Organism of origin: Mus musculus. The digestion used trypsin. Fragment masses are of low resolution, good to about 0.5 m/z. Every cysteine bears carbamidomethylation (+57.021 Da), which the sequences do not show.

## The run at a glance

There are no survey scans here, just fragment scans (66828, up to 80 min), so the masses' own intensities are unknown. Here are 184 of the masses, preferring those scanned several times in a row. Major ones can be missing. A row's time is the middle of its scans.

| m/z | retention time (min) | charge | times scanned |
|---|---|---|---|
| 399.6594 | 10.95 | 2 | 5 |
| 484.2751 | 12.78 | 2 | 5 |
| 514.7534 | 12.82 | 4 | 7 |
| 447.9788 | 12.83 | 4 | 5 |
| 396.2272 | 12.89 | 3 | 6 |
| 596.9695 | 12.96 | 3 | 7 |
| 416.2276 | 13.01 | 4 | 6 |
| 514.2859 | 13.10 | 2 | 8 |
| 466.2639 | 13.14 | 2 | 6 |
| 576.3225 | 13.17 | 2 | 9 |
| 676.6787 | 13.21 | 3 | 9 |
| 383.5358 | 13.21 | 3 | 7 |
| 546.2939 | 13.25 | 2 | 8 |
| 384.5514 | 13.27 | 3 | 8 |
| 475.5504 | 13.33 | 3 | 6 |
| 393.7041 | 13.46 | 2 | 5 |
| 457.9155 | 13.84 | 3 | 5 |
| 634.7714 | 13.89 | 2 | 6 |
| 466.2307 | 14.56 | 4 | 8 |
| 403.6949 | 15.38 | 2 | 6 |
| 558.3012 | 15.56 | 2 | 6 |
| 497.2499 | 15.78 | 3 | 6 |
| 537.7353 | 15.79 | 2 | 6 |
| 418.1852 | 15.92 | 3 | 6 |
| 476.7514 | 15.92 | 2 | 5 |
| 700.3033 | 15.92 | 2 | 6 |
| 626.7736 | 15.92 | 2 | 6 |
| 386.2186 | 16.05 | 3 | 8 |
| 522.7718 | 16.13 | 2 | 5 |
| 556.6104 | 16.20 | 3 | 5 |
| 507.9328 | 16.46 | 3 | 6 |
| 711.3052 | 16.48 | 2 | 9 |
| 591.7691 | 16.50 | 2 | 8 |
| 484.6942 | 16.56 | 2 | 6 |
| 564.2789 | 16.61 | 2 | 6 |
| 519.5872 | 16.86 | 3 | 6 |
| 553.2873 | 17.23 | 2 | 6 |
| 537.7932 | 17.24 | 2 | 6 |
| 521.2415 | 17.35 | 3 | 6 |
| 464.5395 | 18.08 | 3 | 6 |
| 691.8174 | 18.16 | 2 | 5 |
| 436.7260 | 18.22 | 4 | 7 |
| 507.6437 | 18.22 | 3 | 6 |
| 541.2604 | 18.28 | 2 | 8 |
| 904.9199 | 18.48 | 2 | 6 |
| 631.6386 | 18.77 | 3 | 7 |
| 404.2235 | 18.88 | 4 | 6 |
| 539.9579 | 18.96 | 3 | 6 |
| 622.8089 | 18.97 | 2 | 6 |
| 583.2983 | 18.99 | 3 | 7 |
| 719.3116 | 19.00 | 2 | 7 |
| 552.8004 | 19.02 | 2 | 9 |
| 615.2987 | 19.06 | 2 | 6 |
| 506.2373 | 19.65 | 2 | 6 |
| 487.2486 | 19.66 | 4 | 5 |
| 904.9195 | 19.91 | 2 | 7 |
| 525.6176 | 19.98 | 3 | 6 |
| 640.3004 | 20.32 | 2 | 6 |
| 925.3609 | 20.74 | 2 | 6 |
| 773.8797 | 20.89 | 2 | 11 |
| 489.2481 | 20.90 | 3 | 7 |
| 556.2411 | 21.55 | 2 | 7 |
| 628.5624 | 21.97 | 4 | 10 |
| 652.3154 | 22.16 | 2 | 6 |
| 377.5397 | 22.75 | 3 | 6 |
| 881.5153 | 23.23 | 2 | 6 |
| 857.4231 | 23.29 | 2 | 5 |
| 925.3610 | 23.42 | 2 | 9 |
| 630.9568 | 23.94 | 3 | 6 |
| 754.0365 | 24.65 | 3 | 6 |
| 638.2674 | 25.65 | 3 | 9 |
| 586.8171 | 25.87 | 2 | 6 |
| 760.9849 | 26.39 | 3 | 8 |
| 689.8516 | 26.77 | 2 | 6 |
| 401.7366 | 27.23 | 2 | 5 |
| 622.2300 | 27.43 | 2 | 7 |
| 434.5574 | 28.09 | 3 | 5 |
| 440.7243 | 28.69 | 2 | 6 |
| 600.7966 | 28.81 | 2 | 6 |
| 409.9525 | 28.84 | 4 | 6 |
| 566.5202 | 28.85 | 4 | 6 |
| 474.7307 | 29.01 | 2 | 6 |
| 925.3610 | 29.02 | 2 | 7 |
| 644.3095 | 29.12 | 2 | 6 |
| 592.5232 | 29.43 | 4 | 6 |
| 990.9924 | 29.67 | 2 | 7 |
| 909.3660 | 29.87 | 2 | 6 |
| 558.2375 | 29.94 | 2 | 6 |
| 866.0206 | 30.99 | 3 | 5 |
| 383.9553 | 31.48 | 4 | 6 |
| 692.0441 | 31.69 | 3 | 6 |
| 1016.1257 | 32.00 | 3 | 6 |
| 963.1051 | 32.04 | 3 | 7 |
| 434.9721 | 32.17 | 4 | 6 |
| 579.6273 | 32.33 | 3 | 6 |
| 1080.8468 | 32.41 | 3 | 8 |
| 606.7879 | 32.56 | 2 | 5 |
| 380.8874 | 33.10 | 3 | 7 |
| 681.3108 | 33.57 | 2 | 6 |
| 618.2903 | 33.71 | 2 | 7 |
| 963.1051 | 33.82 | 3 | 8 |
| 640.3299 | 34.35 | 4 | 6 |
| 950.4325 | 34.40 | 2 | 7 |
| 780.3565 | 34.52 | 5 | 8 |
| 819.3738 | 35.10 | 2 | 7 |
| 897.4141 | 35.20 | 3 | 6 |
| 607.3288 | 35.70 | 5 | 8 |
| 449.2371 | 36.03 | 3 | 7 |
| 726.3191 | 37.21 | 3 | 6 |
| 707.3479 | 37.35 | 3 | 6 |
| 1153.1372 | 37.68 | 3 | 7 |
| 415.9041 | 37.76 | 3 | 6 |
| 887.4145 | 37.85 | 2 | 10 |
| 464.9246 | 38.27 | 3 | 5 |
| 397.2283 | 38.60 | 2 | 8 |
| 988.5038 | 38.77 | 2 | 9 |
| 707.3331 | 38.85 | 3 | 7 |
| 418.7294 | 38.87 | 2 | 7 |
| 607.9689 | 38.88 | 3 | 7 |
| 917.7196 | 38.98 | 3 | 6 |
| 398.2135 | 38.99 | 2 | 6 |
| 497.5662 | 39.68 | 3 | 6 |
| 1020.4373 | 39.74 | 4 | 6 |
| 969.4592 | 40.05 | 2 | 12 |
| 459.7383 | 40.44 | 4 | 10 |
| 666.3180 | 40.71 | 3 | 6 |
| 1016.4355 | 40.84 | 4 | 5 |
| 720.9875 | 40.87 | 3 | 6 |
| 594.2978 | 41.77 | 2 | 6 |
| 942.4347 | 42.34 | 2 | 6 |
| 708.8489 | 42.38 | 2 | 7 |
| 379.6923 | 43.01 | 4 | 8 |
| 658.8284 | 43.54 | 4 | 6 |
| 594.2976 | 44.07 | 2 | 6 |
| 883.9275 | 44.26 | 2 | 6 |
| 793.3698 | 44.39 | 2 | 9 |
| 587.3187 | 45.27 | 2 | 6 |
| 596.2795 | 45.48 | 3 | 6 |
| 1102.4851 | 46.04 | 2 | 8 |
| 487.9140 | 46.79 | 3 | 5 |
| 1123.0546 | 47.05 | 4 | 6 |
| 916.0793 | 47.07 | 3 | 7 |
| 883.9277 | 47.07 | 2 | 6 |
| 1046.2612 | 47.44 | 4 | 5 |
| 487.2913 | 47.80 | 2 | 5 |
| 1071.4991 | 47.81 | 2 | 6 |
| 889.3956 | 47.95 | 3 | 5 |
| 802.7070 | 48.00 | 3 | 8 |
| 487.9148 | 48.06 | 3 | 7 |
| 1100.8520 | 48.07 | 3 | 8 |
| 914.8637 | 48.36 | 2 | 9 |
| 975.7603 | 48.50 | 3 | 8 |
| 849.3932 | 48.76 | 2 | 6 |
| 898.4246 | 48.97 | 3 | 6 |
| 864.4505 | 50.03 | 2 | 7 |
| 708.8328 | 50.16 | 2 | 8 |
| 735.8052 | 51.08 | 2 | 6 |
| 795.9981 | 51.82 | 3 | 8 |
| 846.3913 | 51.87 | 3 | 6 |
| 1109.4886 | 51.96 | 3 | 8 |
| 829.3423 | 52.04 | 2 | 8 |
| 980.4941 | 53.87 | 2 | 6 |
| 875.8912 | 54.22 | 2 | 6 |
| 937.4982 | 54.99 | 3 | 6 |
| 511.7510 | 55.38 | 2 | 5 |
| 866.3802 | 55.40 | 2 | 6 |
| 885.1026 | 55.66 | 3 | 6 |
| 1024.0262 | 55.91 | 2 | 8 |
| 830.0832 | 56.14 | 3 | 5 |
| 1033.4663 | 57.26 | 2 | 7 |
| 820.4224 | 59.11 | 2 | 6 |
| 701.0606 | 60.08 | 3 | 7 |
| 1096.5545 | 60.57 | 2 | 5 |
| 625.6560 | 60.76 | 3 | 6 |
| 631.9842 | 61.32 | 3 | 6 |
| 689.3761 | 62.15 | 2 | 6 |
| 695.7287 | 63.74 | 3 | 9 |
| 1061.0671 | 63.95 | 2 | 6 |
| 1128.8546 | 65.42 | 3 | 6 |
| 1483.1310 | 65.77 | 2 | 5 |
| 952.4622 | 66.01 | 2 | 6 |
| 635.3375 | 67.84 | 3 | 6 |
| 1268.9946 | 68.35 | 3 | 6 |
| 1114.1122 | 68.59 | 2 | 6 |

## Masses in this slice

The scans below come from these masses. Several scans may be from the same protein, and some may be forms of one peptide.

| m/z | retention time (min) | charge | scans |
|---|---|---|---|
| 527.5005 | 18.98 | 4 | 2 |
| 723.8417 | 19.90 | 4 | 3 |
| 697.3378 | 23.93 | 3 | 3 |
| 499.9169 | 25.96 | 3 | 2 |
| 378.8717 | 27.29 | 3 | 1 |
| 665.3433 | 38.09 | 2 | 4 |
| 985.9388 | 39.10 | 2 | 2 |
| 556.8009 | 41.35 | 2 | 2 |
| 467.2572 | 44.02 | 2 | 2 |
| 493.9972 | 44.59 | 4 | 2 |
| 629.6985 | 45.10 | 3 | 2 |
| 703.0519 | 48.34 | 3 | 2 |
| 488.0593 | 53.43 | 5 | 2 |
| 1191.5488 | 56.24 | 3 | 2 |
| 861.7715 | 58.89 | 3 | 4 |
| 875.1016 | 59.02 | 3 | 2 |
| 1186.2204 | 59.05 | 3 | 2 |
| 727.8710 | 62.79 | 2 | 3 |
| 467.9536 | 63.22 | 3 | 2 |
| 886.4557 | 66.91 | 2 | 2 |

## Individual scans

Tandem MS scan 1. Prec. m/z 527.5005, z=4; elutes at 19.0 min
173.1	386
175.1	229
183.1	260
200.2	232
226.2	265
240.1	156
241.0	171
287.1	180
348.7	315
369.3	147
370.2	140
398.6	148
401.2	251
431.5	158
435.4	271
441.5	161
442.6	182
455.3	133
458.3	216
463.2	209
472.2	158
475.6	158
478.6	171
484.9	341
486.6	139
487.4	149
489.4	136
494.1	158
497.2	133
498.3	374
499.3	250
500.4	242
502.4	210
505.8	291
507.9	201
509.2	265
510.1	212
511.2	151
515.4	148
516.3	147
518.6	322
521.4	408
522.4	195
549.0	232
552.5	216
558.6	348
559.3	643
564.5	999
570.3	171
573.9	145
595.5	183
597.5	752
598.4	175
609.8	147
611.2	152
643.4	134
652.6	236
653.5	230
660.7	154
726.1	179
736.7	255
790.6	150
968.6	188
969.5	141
Suggested sequence: GDNLQEEQPKGSAGHGTPER - confident, 99%
Ion assignments:
- b2, 173.1
- y1, 175.1
- b3, 287.1
- y6++, 348.7
- y3, 401.2
- y10++, 484.9
- y4, 502.4
- y11++, 549.0
- y5, 559.3
- b10++ or y16+++, 570.3
- y12++, 597.5
- y14++, 726.1
- y15++, 790.6
- y10, 968.6
- y10 isotope, 969.5

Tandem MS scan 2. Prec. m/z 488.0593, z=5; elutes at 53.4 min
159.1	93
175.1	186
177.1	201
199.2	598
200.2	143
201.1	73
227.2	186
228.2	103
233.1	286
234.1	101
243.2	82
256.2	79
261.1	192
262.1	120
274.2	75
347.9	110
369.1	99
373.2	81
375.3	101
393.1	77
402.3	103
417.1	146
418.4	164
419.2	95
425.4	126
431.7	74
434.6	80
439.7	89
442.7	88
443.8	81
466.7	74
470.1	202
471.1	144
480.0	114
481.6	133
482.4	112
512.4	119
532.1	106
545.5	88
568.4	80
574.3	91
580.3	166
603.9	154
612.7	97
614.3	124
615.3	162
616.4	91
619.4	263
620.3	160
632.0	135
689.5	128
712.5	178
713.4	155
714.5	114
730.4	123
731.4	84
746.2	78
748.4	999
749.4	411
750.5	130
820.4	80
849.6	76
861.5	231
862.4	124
Suggested sequence: SSVQLLASCIDKGDLHSLHSLR - confident, 99%
Ion assignments:
- y1 or b2, 175.1
- b3-H2O, 256.2
- b3, 274.2
- y3, 375.3
- b4, 402.3
- y7++, 425.4
- y4, 512.4
- y11++, 632.0
- y12++, 689.5
- y6, 712.5
- y13++, 746.2
- y7, 849.6

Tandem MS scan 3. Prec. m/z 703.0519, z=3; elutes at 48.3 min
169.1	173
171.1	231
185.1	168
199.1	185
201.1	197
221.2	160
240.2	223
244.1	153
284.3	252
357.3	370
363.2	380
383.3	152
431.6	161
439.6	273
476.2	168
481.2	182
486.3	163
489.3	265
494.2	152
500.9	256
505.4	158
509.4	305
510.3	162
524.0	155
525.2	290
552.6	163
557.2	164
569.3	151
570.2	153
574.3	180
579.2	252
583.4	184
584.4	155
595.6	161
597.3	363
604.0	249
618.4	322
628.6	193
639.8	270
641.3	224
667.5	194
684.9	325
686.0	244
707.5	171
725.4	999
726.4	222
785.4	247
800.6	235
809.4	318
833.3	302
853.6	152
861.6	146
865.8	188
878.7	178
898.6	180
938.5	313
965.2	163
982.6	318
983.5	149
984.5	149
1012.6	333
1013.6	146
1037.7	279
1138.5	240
Suggested sequence: KEVPETTINLGSIPTGSVHK - confident, 99%
Ion assignments:
- b2-H2O, 240.2
- y2, 284.3
- b3, 357.3
- y7++, 363.2
- y3, 383.3
- y15+++ or y5-H2O, 509.4
- y7, 725.4
- y7 isotope, 726.4
- b7, 785.4
- b8, 898.6
- y10, 982.6
- y10 isotope, 983.5
- b9, 1012.6
- b9 isotope, 1013.6

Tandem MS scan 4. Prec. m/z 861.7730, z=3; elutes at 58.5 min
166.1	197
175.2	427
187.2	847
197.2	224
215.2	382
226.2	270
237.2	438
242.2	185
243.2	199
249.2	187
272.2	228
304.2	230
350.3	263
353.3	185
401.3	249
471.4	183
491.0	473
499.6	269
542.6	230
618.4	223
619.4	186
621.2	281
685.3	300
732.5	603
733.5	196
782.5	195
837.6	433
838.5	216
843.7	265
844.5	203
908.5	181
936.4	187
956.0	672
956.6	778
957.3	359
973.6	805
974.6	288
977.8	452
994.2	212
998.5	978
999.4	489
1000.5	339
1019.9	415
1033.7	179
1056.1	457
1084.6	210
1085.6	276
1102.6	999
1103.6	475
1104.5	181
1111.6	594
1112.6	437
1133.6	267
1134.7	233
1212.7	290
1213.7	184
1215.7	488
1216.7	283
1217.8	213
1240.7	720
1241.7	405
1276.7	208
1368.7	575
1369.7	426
Suggested sequence: YLDRFSSELEQIELQNSIKDR - confident, 99%
Ion assignments:
- y1, 175.2
- a2, 249.2
- y2-H2O, 272.2
- y3-NH3, 401.3
- y5, 618.4
- b10++, 621.2
- b11++, 685.3
- y6, 732.5
- y6 isotope, 733.5
- b6, 782.5
- y8-NH3, 956.6
- y8, 973.6
- y8 isotope, 974.6
- b8, 998.5
- b8 isotope, 999.4
- y9-H2O, 1084.6
- y9-NH3, 1085.6
- y9, 1102.6
- y9 isotope, 1103.6
- b9, 1111.6
- b9 isotope, 1112.6
- y10, 1215.7
- y10 isotope, 1216.7
- b10, 1240.7
- b10 isotope, 1241.7
- b11, 1368.7
- b11 isotope, 1369.7

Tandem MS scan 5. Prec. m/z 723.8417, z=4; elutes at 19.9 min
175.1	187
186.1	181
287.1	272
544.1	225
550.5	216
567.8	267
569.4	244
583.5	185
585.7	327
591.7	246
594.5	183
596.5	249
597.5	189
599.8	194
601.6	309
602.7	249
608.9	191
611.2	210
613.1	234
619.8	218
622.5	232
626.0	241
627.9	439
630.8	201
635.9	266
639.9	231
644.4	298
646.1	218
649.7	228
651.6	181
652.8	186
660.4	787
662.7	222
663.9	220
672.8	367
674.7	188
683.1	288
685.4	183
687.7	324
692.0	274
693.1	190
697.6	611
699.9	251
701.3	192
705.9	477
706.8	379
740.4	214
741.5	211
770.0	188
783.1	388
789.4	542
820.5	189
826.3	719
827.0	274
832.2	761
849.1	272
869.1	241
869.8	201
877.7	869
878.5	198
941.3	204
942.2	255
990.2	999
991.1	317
Relative to scan 1, the neutral mass is about 785.36 Da heavier. The peaks in common include scan 1's b3 and y1. Shifted by that mass, divided by the ion's charge: that scan's y10++ to 877.7 (y17++ here), y12++ to 990.2 (y19++ here).
Suggested sequence: GDNLQEEQPKGSAGHGTPERQETAAER - confident, 99%
Ion assignments:
- y1, 175.1
- b3, 287.1
- y17+++, 585.7
- y11++, 644.4
- y19+++, 660.4
- y12++, 672.8
- y14++, 770.0
- y22+++, 789.4
- y16++, 849.1
- y17++, 877.7
- y19++, 990.2

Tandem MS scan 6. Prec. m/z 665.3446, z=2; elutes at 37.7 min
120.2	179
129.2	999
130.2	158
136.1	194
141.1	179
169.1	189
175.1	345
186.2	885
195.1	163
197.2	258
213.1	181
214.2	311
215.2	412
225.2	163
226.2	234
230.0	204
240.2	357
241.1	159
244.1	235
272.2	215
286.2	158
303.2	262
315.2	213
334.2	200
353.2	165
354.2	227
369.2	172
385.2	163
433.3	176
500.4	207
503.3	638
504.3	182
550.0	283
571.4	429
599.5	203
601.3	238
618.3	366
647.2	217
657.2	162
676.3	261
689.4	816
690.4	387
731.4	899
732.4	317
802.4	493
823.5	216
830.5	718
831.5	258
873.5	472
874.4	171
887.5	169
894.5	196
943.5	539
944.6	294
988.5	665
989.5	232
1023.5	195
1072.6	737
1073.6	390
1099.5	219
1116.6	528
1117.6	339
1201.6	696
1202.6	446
Suggested sequence: KEELVCGELPR - confident, 99%
Ion assignments:
- y1, 175.1
- a2, 230.0
- b2-H2O, 240.2
- y2, 272.2
- y5++, 286.2
- b3-H2O, 369.2
- y3, 385.2
- b4, 500.4
- y5, 571.4
- b5, 599.5
- y10++, 601.3
- y6, 731.4
- y6 isotope, 732.4
- y7, 830.5
- y7 isotope, 831.5
- y8, 943.5
- y8 isotope, 944.6
- y9, 1072.6
- y9 isotope, 1073.6
- y10, 1201.6
- y10 isotope, 1202.6

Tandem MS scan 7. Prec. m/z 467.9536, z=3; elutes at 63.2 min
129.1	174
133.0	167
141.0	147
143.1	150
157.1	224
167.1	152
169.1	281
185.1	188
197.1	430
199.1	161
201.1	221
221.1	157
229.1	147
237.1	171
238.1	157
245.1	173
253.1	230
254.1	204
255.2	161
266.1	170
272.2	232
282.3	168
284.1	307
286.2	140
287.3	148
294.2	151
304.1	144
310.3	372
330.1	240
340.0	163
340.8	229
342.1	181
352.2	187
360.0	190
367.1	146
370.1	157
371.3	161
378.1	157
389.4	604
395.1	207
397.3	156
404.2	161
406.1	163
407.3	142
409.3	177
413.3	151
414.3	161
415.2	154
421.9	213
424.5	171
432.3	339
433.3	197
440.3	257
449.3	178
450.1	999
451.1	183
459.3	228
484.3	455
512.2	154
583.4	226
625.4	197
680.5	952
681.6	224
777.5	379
Suggested sequence: VESPVLPPVLVPR - confident, 99%
Ion assignments:
- a2, 201.1
- b2, 229.1
- y2, 272.2
- y6++, 340.8
- y3, 371.3
- y7++, 389.4
- b4, 413.3
- y4, 484.3
- y5, 583.4
- b6, 625.4
- y6, 680.5
- y6 isotope, 681.6
- y7, 777.5

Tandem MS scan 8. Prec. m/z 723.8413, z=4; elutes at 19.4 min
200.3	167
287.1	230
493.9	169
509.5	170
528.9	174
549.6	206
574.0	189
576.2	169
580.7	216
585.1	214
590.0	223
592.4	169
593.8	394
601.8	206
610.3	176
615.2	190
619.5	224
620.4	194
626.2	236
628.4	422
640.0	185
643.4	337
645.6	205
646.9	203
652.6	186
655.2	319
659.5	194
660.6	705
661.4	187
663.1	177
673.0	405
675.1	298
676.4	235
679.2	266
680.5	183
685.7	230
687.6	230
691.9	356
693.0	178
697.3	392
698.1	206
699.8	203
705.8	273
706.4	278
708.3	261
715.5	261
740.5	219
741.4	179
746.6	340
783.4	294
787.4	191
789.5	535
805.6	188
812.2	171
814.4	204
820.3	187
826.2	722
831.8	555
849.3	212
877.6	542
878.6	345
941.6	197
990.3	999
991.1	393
Same precursor as scan 5 and at about the same time. The peaks in common include scan 5's b3, y12++, y17++, y19++ and y19+++.
Suggested sequence: GDNLQEEQPKGSAGHGTPERQETAAER - confident, 99%
Ion assignments:
- b3, 287.1
- y10++, 593.8
- y18+++, 628.4
- y19+++, 660.6
- y12++, 673.0
- y6, 676.4
- b14++, 706.4
- y15++, 805.6
- y23+++, 831.8
- y17++, 877.6
- y18++, 941.6
- y19++, 990.3

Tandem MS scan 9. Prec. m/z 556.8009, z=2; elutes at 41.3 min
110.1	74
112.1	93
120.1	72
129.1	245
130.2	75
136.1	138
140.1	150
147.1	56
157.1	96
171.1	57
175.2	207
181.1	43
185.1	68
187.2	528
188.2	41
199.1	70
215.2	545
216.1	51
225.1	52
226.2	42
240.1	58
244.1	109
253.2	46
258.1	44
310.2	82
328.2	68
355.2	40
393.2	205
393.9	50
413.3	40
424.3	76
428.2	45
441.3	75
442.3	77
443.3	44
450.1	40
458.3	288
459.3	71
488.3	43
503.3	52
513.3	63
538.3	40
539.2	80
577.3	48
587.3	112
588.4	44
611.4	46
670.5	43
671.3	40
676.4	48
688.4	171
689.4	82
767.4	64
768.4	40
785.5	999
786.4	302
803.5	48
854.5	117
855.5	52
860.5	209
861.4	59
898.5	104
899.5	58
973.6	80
Suggested sequence: TLIPTEPADR - confident, 99%
Ion assignments:
- y1-H2O, 157.1
- y1, 175.2
- a2, 187.2
- b2, 215.2
- b3-H2O, 310.2
- b3, 328.2
- y7++, 393.2
- y4-NH3, 441.3
- y4, 458.3
- y4 isotope, 459.3
- y5, 587.3
- y5 isotope, 588.4
- y6, 688.4
- y6 isotope, 689.4
- y7-H2O, 767.4
- y7, 785.5
- y7 isotope, 786.4
- y8, 898.5
- y8 isotope, 899.5

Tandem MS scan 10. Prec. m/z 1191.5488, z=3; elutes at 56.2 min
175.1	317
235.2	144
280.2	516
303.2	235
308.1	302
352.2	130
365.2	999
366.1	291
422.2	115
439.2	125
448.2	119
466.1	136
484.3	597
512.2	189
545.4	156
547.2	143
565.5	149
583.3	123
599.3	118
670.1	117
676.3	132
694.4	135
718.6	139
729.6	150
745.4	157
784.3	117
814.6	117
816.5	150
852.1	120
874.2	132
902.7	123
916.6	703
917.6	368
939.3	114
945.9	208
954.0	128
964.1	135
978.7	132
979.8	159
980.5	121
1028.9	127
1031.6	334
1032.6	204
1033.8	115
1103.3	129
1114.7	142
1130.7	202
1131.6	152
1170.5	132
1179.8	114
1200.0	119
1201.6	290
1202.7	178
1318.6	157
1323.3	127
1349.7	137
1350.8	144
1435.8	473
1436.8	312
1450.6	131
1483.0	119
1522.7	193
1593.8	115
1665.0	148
Suggested sequence: CFGFVTYSNVEEADAAM[+15.9949]AASPHAVDGNTVELKR - confident, 99%
Ion assignments:
- y1, 175.1
- a2, 280.2
- y2, 303.2
- b2, 308.1
- b3, 365.2
- b3 isotope, 366.1
- b4, 512.2
- y4, 545.4
- a5, 583.3
- y12++, 670.1
- b6-H2O, 694.4
- y13++, 718.6
- y6, 745.4
- y8, 916.6
- y8 isotope, 917.6
- b17-H2O++, 945.9
- y9, 1031.6
- y9 isotope, 1032.6
- y10, 1130.7
- y10 isotope, 1131.6
- y23++, 1200.0
- y11, 1201.6
- y11 isotope, 1202.7
- y26++, 1349.7
- y13, 1435.8
- y13 isotope, 1436.8
- y14, 1522.7
- y15, 1593.8
- y16, 1665.0

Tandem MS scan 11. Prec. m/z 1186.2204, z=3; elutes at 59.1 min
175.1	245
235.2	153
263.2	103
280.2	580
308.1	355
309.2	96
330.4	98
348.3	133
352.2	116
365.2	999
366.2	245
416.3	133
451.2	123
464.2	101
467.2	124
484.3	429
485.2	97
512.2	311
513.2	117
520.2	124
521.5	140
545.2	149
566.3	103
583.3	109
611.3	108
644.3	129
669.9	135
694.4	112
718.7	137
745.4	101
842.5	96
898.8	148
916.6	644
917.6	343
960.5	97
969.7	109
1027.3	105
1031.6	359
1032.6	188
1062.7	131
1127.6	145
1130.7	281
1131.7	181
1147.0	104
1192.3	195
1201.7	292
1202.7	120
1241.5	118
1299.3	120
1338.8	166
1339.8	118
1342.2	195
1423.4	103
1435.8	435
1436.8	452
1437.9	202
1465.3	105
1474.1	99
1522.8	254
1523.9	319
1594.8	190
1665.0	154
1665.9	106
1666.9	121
Relative to scan 10, the neutral mass is about 15.99 Da lighter. Recurring here: that scan's y9, y10, y11, y12++, y13, y13++, y14 and y16.
Suggested sequence: CFGFVTYSNVEEADAAMAASPHAVDGNTVELKR - confident, 99%
Ion assignments:
- y1, 175.1
- a2, 280.2
- b2, 308.1
- b3, 365.2
- b3 isotope, 366.2
- y3, 416.3
- a4, 484.3
- b4, 512.2
- b4 isotope, 513.2
- y4, 545.2
- a5, 583.3
- b5, 611.3
- y12++, 669.9
- b6-H2O, 694.4
- y13++, 718.7
- y6, 745.4
- y7-NH3, 842.5
- y17++, 898.8
- y8, 916.6
- y8 isotope, 917.6
- y19-H2O++, 960.5
- y19++, 969.7
- y20++, 1027.3
- y9, 1031.6
- y9 isotope, 1032.6
- y21++, 1062.7
- y10, 1130.7
- y10 isotope, 1131.7
- y11, 1201.7
- y11 isotope, 1202.7
- y24++, 1241.5
- y12, 1338.8
- y12 isotope, 1339.8
- y27++, 1423.4
- y13, 1435.8
- y13 isotope, 1436.8
- y28++, 1474.1
- y14, 1522.8
- y16, 1665.0
- y16 isotope, 1665.9

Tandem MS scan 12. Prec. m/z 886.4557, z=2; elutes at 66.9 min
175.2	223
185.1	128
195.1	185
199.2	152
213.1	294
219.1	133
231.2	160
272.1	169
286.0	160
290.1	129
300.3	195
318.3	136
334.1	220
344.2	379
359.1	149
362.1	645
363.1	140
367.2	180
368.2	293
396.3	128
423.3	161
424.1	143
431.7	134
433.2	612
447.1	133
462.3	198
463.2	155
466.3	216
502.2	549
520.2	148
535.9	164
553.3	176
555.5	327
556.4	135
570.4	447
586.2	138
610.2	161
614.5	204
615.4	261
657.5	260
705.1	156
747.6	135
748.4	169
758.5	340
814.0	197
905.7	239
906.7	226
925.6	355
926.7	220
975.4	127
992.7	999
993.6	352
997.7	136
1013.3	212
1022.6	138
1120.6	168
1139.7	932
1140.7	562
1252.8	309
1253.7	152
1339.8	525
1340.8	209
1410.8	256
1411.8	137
Suggested sequence: [+42.0106]-TSMASLFSFTSPAVKR - confident, 99%
Ion assignments:
- y1, 175.2
- b2-H2O, 213.1
- b2, 231.2
- a3, 334.1
- b3-H2O, 344.2
- b3, 362.1
- b3 isotope, 363.1
- b4, 433.2
- b5-H2O, 502.2
- b5, 520.2
- y5-NH3, 553.3
- y5, 570.4
- b6-H2O, 615.4
- y6, 657.5
- y7, 758.5
- y8, 905.7
- y9, 992.7
- y9 isotope, 993.6
- y10, 1139.7
- y10 isotope, 1140.7
- y11, 1252.8
- y11 isotope, 1253.7
- y12, 1339.8
- y12 isotope, 1340.8
- y13, 1410.8
- y13 isotope, 1411.8

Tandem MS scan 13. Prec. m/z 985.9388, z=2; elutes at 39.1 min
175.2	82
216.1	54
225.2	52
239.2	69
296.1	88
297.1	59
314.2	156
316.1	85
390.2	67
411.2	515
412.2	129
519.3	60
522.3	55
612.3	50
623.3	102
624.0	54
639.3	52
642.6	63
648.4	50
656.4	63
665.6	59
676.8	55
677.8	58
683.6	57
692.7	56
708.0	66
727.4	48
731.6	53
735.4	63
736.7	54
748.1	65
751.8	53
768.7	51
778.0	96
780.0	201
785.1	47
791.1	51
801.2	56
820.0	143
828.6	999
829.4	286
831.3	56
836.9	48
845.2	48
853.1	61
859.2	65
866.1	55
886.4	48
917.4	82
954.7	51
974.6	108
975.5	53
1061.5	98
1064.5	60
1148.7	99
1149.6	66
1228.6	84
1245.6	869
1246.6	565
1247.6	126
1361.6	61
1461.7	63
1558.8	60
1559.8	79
Suggested sequence: WEPPTDPSSGPATEESQR - confident, 99%
Ion assignments:
- y1, 175.2
- b2, 316.1
- y3, 390.2
- y4, 519.3
- y12++, 623.3
- y5, 648.4
- y15++, 780.0
- y16++, 828.6
- y8, 917.4
- y9, 974.6
- y9 isotope, 975.5
- y10, 1061.5
- y11, 1148.7
- y11 isotope, 1149.6
- y12-NH3, 1228.6
- y12, 1245.6
- y12 isotope, 1246.6
- y14, 1461.7
- y15, 1558.8

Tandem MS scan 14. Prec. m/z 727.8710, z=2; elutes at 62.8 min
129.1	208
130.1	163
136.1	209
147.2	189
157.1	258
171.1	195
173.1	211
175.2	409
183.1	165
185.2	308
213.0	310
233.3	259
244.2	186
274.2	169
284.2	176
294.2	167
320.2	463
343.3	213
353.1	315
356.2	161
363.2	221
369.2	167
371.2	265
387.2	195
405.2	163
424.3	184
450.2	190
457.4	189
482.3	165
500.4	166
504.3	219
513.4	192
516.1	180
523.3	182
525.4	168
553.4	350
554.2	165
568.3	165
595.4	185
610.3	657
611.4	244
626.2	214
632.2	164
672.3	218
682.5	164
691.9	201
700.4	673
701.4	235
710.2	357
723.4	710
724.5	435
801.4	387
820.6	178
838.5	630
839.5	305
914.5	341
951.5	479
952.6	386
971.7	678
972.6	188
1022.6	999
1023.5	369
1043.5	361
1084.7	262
Suggested sequence: unassigned

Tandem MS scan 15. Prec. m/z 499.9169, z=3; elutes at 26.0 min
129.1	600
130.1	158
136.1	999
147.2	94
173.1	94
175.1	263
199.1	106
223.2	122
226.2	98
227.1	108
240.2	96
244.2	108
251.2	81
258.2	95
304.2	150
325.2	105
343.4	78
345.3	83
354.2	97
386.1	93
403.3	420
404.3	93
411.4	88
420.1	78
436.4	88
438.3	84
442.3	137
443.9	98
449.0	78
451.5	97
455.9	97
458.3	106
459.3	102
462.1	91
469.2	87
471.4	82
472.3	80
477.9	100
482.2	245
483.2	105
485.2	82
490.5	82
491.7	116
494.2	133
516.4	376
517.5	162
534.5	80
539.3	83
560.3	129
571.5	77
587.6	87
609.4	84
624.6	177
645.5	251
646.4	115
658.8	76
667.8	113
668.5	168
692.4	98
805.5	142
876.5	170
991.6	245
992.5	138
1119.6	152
Suggested sequence: YSKKDACELVER - confident, 99%
Ion assignments:
- Y immonium, 136.1
- y1, 175.1
- a2, 223.2
- b2, 251.2
- y2, 304.2
- y3, 403.3
- y3 isotope, 404.3
- b8++, 491.7
- p-H2O+++, 494.2
- y4, 516.4
- y4 isotope, 517.5
- b9-H2O++, 539.3
- y9++, 560.3
- y10++, 624.6
- y5, 645.5
- y5 isotope, 646.4
- y11-H2O++, 658.8
- y6, 805.5
- y7, 876.5
- y8, 991.6
- y8 isotope, 992.5
- y9, 1119.6

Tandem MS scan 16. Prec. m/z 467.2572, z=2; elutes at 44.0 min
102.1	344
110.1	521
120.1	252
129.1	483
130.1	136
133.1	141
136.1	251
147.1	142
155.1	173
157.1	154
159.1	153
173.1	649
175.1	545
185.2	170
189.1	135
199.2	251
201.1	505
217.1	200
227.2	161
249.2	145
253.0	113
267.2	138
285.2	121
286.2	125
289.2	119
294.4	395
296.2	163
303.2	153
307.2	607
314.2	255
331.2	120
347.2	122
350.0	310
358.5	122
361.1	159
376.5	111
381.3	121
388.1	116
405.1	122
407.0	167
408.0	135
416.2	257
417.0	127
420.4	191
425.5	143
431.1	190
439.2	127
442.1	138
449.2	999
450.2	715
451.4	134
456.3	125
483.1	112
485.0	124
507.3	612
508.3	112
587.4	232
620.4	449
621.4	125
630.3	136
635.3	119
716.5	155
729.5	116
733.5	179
Suggested sequence: AEIISLCK - probable, 90%
Ion assignments:
- y1-H2O, 129.1
- y1, 147.1
- a2, 173.1
- b2, 201.1
- a3, 286.2
- y2-H2O, 289.2
- b3-H2O, 296.2
- y2, 307.2
- b3, 314.2
- y3, 420.4
- y4, 507.3
- y4 isotope, 508.3
- y5, 620.4
- y5 isotope, 621.4
- y6-NH3, 716.5
- y6, 733.5

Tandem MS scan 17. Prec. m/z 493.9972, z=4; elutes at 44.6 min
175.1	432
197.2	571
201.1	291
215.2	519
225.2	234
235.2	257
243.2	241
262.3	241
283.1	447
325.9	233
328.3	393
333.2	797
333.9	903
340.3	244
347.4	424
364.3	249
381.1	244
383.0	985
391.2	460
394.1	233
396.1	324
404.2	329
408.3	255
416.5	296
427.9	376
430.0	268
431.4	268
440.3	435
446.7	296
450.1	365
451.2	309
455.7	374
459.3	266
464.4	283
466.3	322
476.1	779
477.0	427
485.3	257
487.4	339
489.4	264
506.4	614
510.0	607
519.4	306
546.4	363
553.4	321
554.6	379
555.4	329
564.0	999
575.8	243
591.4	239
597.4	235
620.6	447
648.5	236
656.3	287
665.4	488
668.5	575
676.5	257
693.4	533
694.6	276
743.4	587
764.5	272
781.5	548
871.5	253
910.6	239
Suggested sequence: KRGFGFVYFQSHDAADK - confident, 99%
Ion assignments:
- y2, 262.3
- y3, 333.2
- y9+++, 340.3
- b6++, 347.4
- y4, 404.2
- b4, 489.4
- y9++, 510.0
- y5, 519.4
- b5, 546.4
- y15+++, 564.0
- y10++, 591.4
- y6, 656.3
- b6, 693.4
- b6 isotope, 694.6
- y7, 743.4
- a7, 764.5
- y8, 871.5

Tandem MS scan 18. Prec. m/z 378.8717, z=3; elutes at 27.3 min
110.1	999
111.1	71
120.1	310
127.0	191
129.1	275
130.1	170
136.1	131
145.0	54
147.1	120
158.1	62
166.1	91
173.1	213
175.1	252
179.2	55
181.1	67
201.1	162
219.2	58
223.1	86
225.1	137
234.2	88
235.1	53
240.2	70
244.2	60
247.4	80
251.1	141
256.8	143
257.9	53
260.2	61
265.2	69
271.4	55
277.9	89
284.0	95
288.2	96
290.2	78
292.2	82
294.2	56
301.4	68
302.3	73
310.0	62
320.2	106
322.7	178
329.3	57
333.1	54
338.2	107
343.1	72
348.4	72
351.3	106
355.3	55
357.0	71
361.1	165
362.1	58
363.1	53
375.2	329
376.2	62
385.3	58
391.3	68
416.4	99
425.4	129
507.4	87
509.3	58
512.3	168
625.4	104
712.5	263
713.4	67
Against scan 2, this peptide measures about 1301.67 Da lighter. Recurring here: that scan's y3, y4, y6 and y7++.
Suggested sequence: GDLHSLHSLR - confident, 99%
Ion assignments:
- H immonium, 110.1
- a2, 145.0
- y1-NH3, 158.1
- b2, 173.1
- y1, 175.1
- y4++, 256.8
- y2, 288.2
- y3, 375.2
- y3 isotope, 376.2
- y7++, 425.4
- y4, 512.3
- y5, 625.4
- y6, 712.5
- y6 isotope, 713.4

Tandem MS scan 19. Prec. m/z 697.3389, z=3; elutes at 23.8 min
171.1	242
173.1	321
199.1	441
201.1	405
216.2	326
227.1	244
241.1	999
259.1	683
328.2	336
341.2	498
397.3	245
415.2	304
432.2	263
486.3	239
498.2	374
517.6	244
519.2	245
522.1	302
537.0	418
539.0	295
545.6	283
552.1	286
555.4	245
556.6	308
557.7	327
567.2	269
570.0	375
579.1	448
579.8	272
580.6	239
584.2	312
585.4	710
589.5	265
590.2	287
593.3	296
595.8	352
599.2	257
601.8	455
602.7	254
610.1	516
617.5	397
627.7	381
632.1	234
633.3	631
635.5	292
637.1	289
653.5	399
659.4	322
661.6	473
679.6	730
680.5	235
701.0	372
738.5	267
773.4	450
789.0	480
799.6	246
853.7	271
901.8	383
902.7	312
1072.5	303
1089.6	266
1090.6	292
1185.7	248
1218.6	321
Suggested sequence: AESPETSAVESTQSTPQKGR - probable, 90%
Ion assignments:
- a2, 173.1
- b2, 201.1
- a5, 486.3
- y10++, 545.6
- y5, 585.4
- y17+++, 601.8
- y11++, 610.1
- y12++ or b13++, 659.4
- y14++, 738.5
- y7, 773.4
- y15++, 789.0
- y16++, 853.7
- y10, 1089.6
- y11, 1218.6

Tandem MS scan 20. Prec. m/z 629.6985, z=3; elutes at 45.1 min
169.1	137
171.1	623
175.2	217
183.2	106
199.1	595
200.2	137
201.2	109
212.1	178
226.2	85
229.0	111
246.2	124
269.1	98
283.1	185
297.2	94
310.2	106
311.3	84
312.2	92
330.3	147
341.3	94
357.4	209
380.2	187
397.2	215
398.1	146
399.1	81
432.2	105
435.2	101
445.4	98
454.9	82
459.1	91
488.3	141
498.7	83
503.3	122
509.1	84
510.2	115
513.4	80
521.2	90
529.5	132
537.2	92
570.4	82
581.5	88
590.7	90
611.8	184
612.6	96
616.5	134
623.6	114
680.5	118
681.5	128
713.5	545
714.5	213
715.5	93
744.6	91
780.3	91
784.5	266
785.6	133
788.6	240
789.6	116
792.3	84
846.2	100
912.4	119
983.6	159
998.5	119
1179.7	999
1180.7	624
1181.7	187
Suggested sequence: VVLPNGKPVAQAPLQEAR - confident, 99%
Ion assignments:
- a2, 171.1
- y1, 175.2
- b2, 199.1
- y2, 246.2
- b3, 312.2
- y6++, 357.4
- b10++, 488.3
- y4, 503.3
- y5, 616.5
- a7, 680.5
- y6, 713.5
- y6 isotope, 714.5
- y7, 784.5
- y7 isotope, 785.6
- y15++ or b8-NH3, 788.6
- y8, 912.4
- y9, 983.6
- y11, 1179.7
- y11 isotope, 1180.7

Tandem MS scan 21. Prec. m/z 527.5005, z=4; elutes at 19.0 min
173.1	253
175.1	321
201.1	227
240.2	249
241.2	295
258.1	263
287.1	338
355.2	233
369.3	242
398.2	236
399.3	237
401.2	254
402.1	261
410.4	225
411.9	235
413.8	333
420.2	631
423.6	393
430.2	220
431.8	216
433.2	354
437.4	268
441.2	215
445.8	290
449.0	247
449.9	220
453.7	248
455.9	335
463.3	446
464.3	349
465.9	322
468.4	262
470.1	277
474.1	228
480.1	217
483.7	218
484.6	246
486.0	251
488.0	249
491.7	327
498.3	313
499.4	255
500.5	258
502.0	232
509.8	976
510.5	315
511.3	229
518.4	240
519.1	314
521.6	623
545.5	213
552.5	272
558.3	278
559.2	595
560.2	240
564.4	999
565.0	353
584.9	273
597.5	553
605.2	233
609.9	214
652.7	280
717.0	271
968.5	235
Same precursor as scan 1 and at about the same time. Recurring here: scan 1's b2, b3, y1, y3, y5, y10 and y12++.
Suggested sequence: GDNLQEEQPKGSAGHGTPER - confident, 99%
Ion assignments:
- b2, 173.1
- y1, 175.1
- b3, 287.1
- y3, 401.2
- y10++ or y14+++, 484.6
- y5, 559.2
- y5 isotope, 560.2
- y12++, 597.5
- y10, 968.5

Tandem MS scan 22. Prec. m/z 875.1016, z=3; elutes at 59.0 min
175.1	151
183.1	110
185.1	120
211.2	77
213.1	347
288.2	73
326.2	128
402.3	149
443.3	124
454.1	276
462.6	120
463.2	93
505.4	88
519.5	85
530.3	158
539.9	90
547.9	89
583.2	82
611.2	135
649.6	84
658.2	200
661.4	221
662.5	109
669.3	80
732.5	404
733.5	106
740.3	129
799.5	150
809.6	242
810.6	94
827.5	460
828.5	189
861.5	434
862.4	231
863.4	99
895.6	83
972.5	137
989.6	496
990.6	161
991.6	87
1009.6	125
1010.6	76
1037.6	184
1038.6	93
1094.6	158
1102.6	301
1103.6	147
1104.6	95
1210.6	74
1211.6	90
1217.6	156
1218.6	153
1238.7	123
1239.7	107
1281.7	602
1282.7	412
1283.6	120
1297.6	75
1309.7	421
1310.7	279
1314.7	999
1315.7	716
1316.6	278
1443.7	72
Suggested sequence: AASGRPEASPLGSGAPDLQEAMQNLR - confident, 99%
Ion assignments:
- y1, 175.1
- y2, 288.2
- y3, 402.3
- b5, 443.3
- b11++, 519.5
- y4, 530.3
- b12++, 547.9
- y5, 661.4
- y5 isotope, 662.5
- b7, 669.3
- y6, 732.5
- y6 isotope, 733.5
- b8, 740.3
- b9, 827.5
- b9 isotope, 828.5
- y7, 861.5
- y7 isotope, 862.4
- y8-NH3, 972.5
- y8, 989.6
- y8 isotope, 990.6
- a11, 1009.6
- b11, 1037.6
- b11 isotope, 1038.6
- b12, 1094.6
- y9, 1102.6
- y9 isotope, 1103.6
- a14, 1210.6
- y10, 1217.6
- b14, 1238.7
- b14 isotope, 1239.7
- y11-NH3, 1297.6
- b15, 1309.7
- b15 isotope, 1310.7
- y11, 1314.7
- y11 isotope, 1315.7

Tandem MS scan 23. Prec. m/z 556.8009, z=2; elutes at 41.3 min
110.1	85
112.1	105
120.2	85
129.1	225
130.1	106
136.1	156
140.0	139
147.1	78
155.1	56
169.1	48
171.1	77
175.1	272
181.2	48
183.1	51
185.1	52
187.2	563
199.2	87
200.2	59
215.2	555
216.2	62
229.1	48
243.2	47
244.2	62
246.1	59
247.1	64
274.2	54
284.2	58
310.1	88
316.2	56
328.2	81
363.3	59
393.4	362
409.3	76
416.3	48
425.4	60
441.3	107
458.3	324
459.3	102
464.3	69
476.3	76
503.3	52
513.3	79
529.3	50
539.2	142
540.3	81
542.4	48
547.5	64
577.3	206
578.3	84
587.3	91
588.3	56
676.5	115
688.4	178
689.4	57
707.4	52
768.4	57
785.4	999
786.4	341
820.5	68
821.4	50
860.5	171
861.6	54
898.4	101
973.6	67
The same precursor as scan 9 and at about the same time. The peaks in common include that scan's b3, y1, y4, y5, y6, y7, y7++ and y8.
Suggested sequence: TLIPTEPADR - confident, 99%
Ion assignments:
- y1, 175.1
- a2, 187.2
- b2, 215.2
- b3-H2O, 310.1
- b3, 328.2
- y7++, 393.4
- b4, 425.4
- y4, 458.3
- y4 isotope, 459.3
- y5, 587.3
- y6, 688.4
- y6 isotope, 689.4
- y7-NH3, 768.4
- y7, 785.4
- y7 isotope, 786.4
- y8, 898.4

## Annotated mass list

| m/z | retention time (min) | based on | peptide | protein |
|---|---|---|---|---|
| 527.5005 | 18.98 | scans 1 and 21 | GDNLQEEQPKGSAGHGTPER | Xirp1 |
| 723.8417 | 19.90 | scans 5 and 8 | GDNLQEEQPKGSAGHGTPERQETAAER | Xirp1 |
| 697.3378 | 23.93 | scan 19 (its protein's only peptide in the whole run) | AESPETSAVESTQSTPQKGR | Pds5b (rests on one peptide) |
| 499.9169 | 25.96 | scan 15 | YSKKDACELVER | Tma16 |
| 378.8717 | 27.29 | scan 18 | GDLHSLHSLR | Xirp1 |
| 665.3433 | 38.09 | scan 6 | KEELVCGELPR | Xirp1 |
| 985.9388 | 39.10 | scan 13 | WEPPTDPSSGPATEESQR | Xirp1 |
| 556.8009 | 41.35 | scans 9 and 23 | TLIPTEPADR | Scx |
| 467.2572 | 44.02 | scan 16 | AEIISLCK | - |
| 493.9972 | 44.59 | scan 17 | KRGFGFVYFQSHDAADK | Hnrnpa0 |
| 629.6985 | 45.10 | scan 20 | VVLPNGKPVAQAPLQEAR | Xirp1 |
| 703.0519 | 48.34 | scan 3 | KEVPETTINLGSIPTGSVHK | Xirp1 |
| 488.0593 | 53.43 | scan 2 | SSVQLLASCIDKGDLHSLHSLR | Xirp1 |
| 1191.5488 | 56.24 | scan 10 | CFGFVTYSNVEEADAAM[+15.9949]AASPHAVDGNTVELKR | Hnrnpa0 |
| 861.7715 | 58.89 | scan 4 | YLDRFSSELEQIELQNSIKDR | Tma16 |
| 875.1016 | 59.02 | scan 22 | AASGRPEASPLGSGAPDLQEAMQNLR | Xirp1 |
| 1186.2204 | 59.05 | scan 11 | CFGFVTYSNVEEADAAMAASPHAVDGNTVELKR | Hnrnpa0 |
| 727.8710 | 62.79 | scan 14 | not assigned | - |
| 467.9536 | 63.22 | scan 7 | VESPVLPPVLVPR | Smad5 (or a close relative) |
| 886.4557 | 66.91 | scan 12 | [+42.0106]-TSMASLFSFTSPAVKR | Smad5 |

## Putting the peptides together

- Scans 1, 2, 3, 5, 6, 8, 13, 18, 20, 21 and 22: 9 peptides of Xin actin-binding repeat-containing protein 1 (Xirp1, O70373). These scans cover residues 712-731, 751-777, 823-833, 928-967, 1007-1024 and 1038-1063 of its 1129 residues.
- Scans 4 and 15: 2 peptides of Translation machinery-associated protein 16 (Tma16, Q9CR02). These scans cover residues 69-101 of its 221 residues.
- Scans 7 and 12: 2 peptides of Mothers against decapentaplegic homolog 5 (Smad5, P97454). These scans cover residues 2-17 and 131-143 of its 465 residues. 1 of the peptides could also come from a close relative.
- Scans 10, 11 and 17: 2 peptides of Heterogeneous nuclear ribonucleoprotein A0 (Hnrnpa0, Q9CX86). These scans cover residues 49-81 and 138-154 of its 305 residues.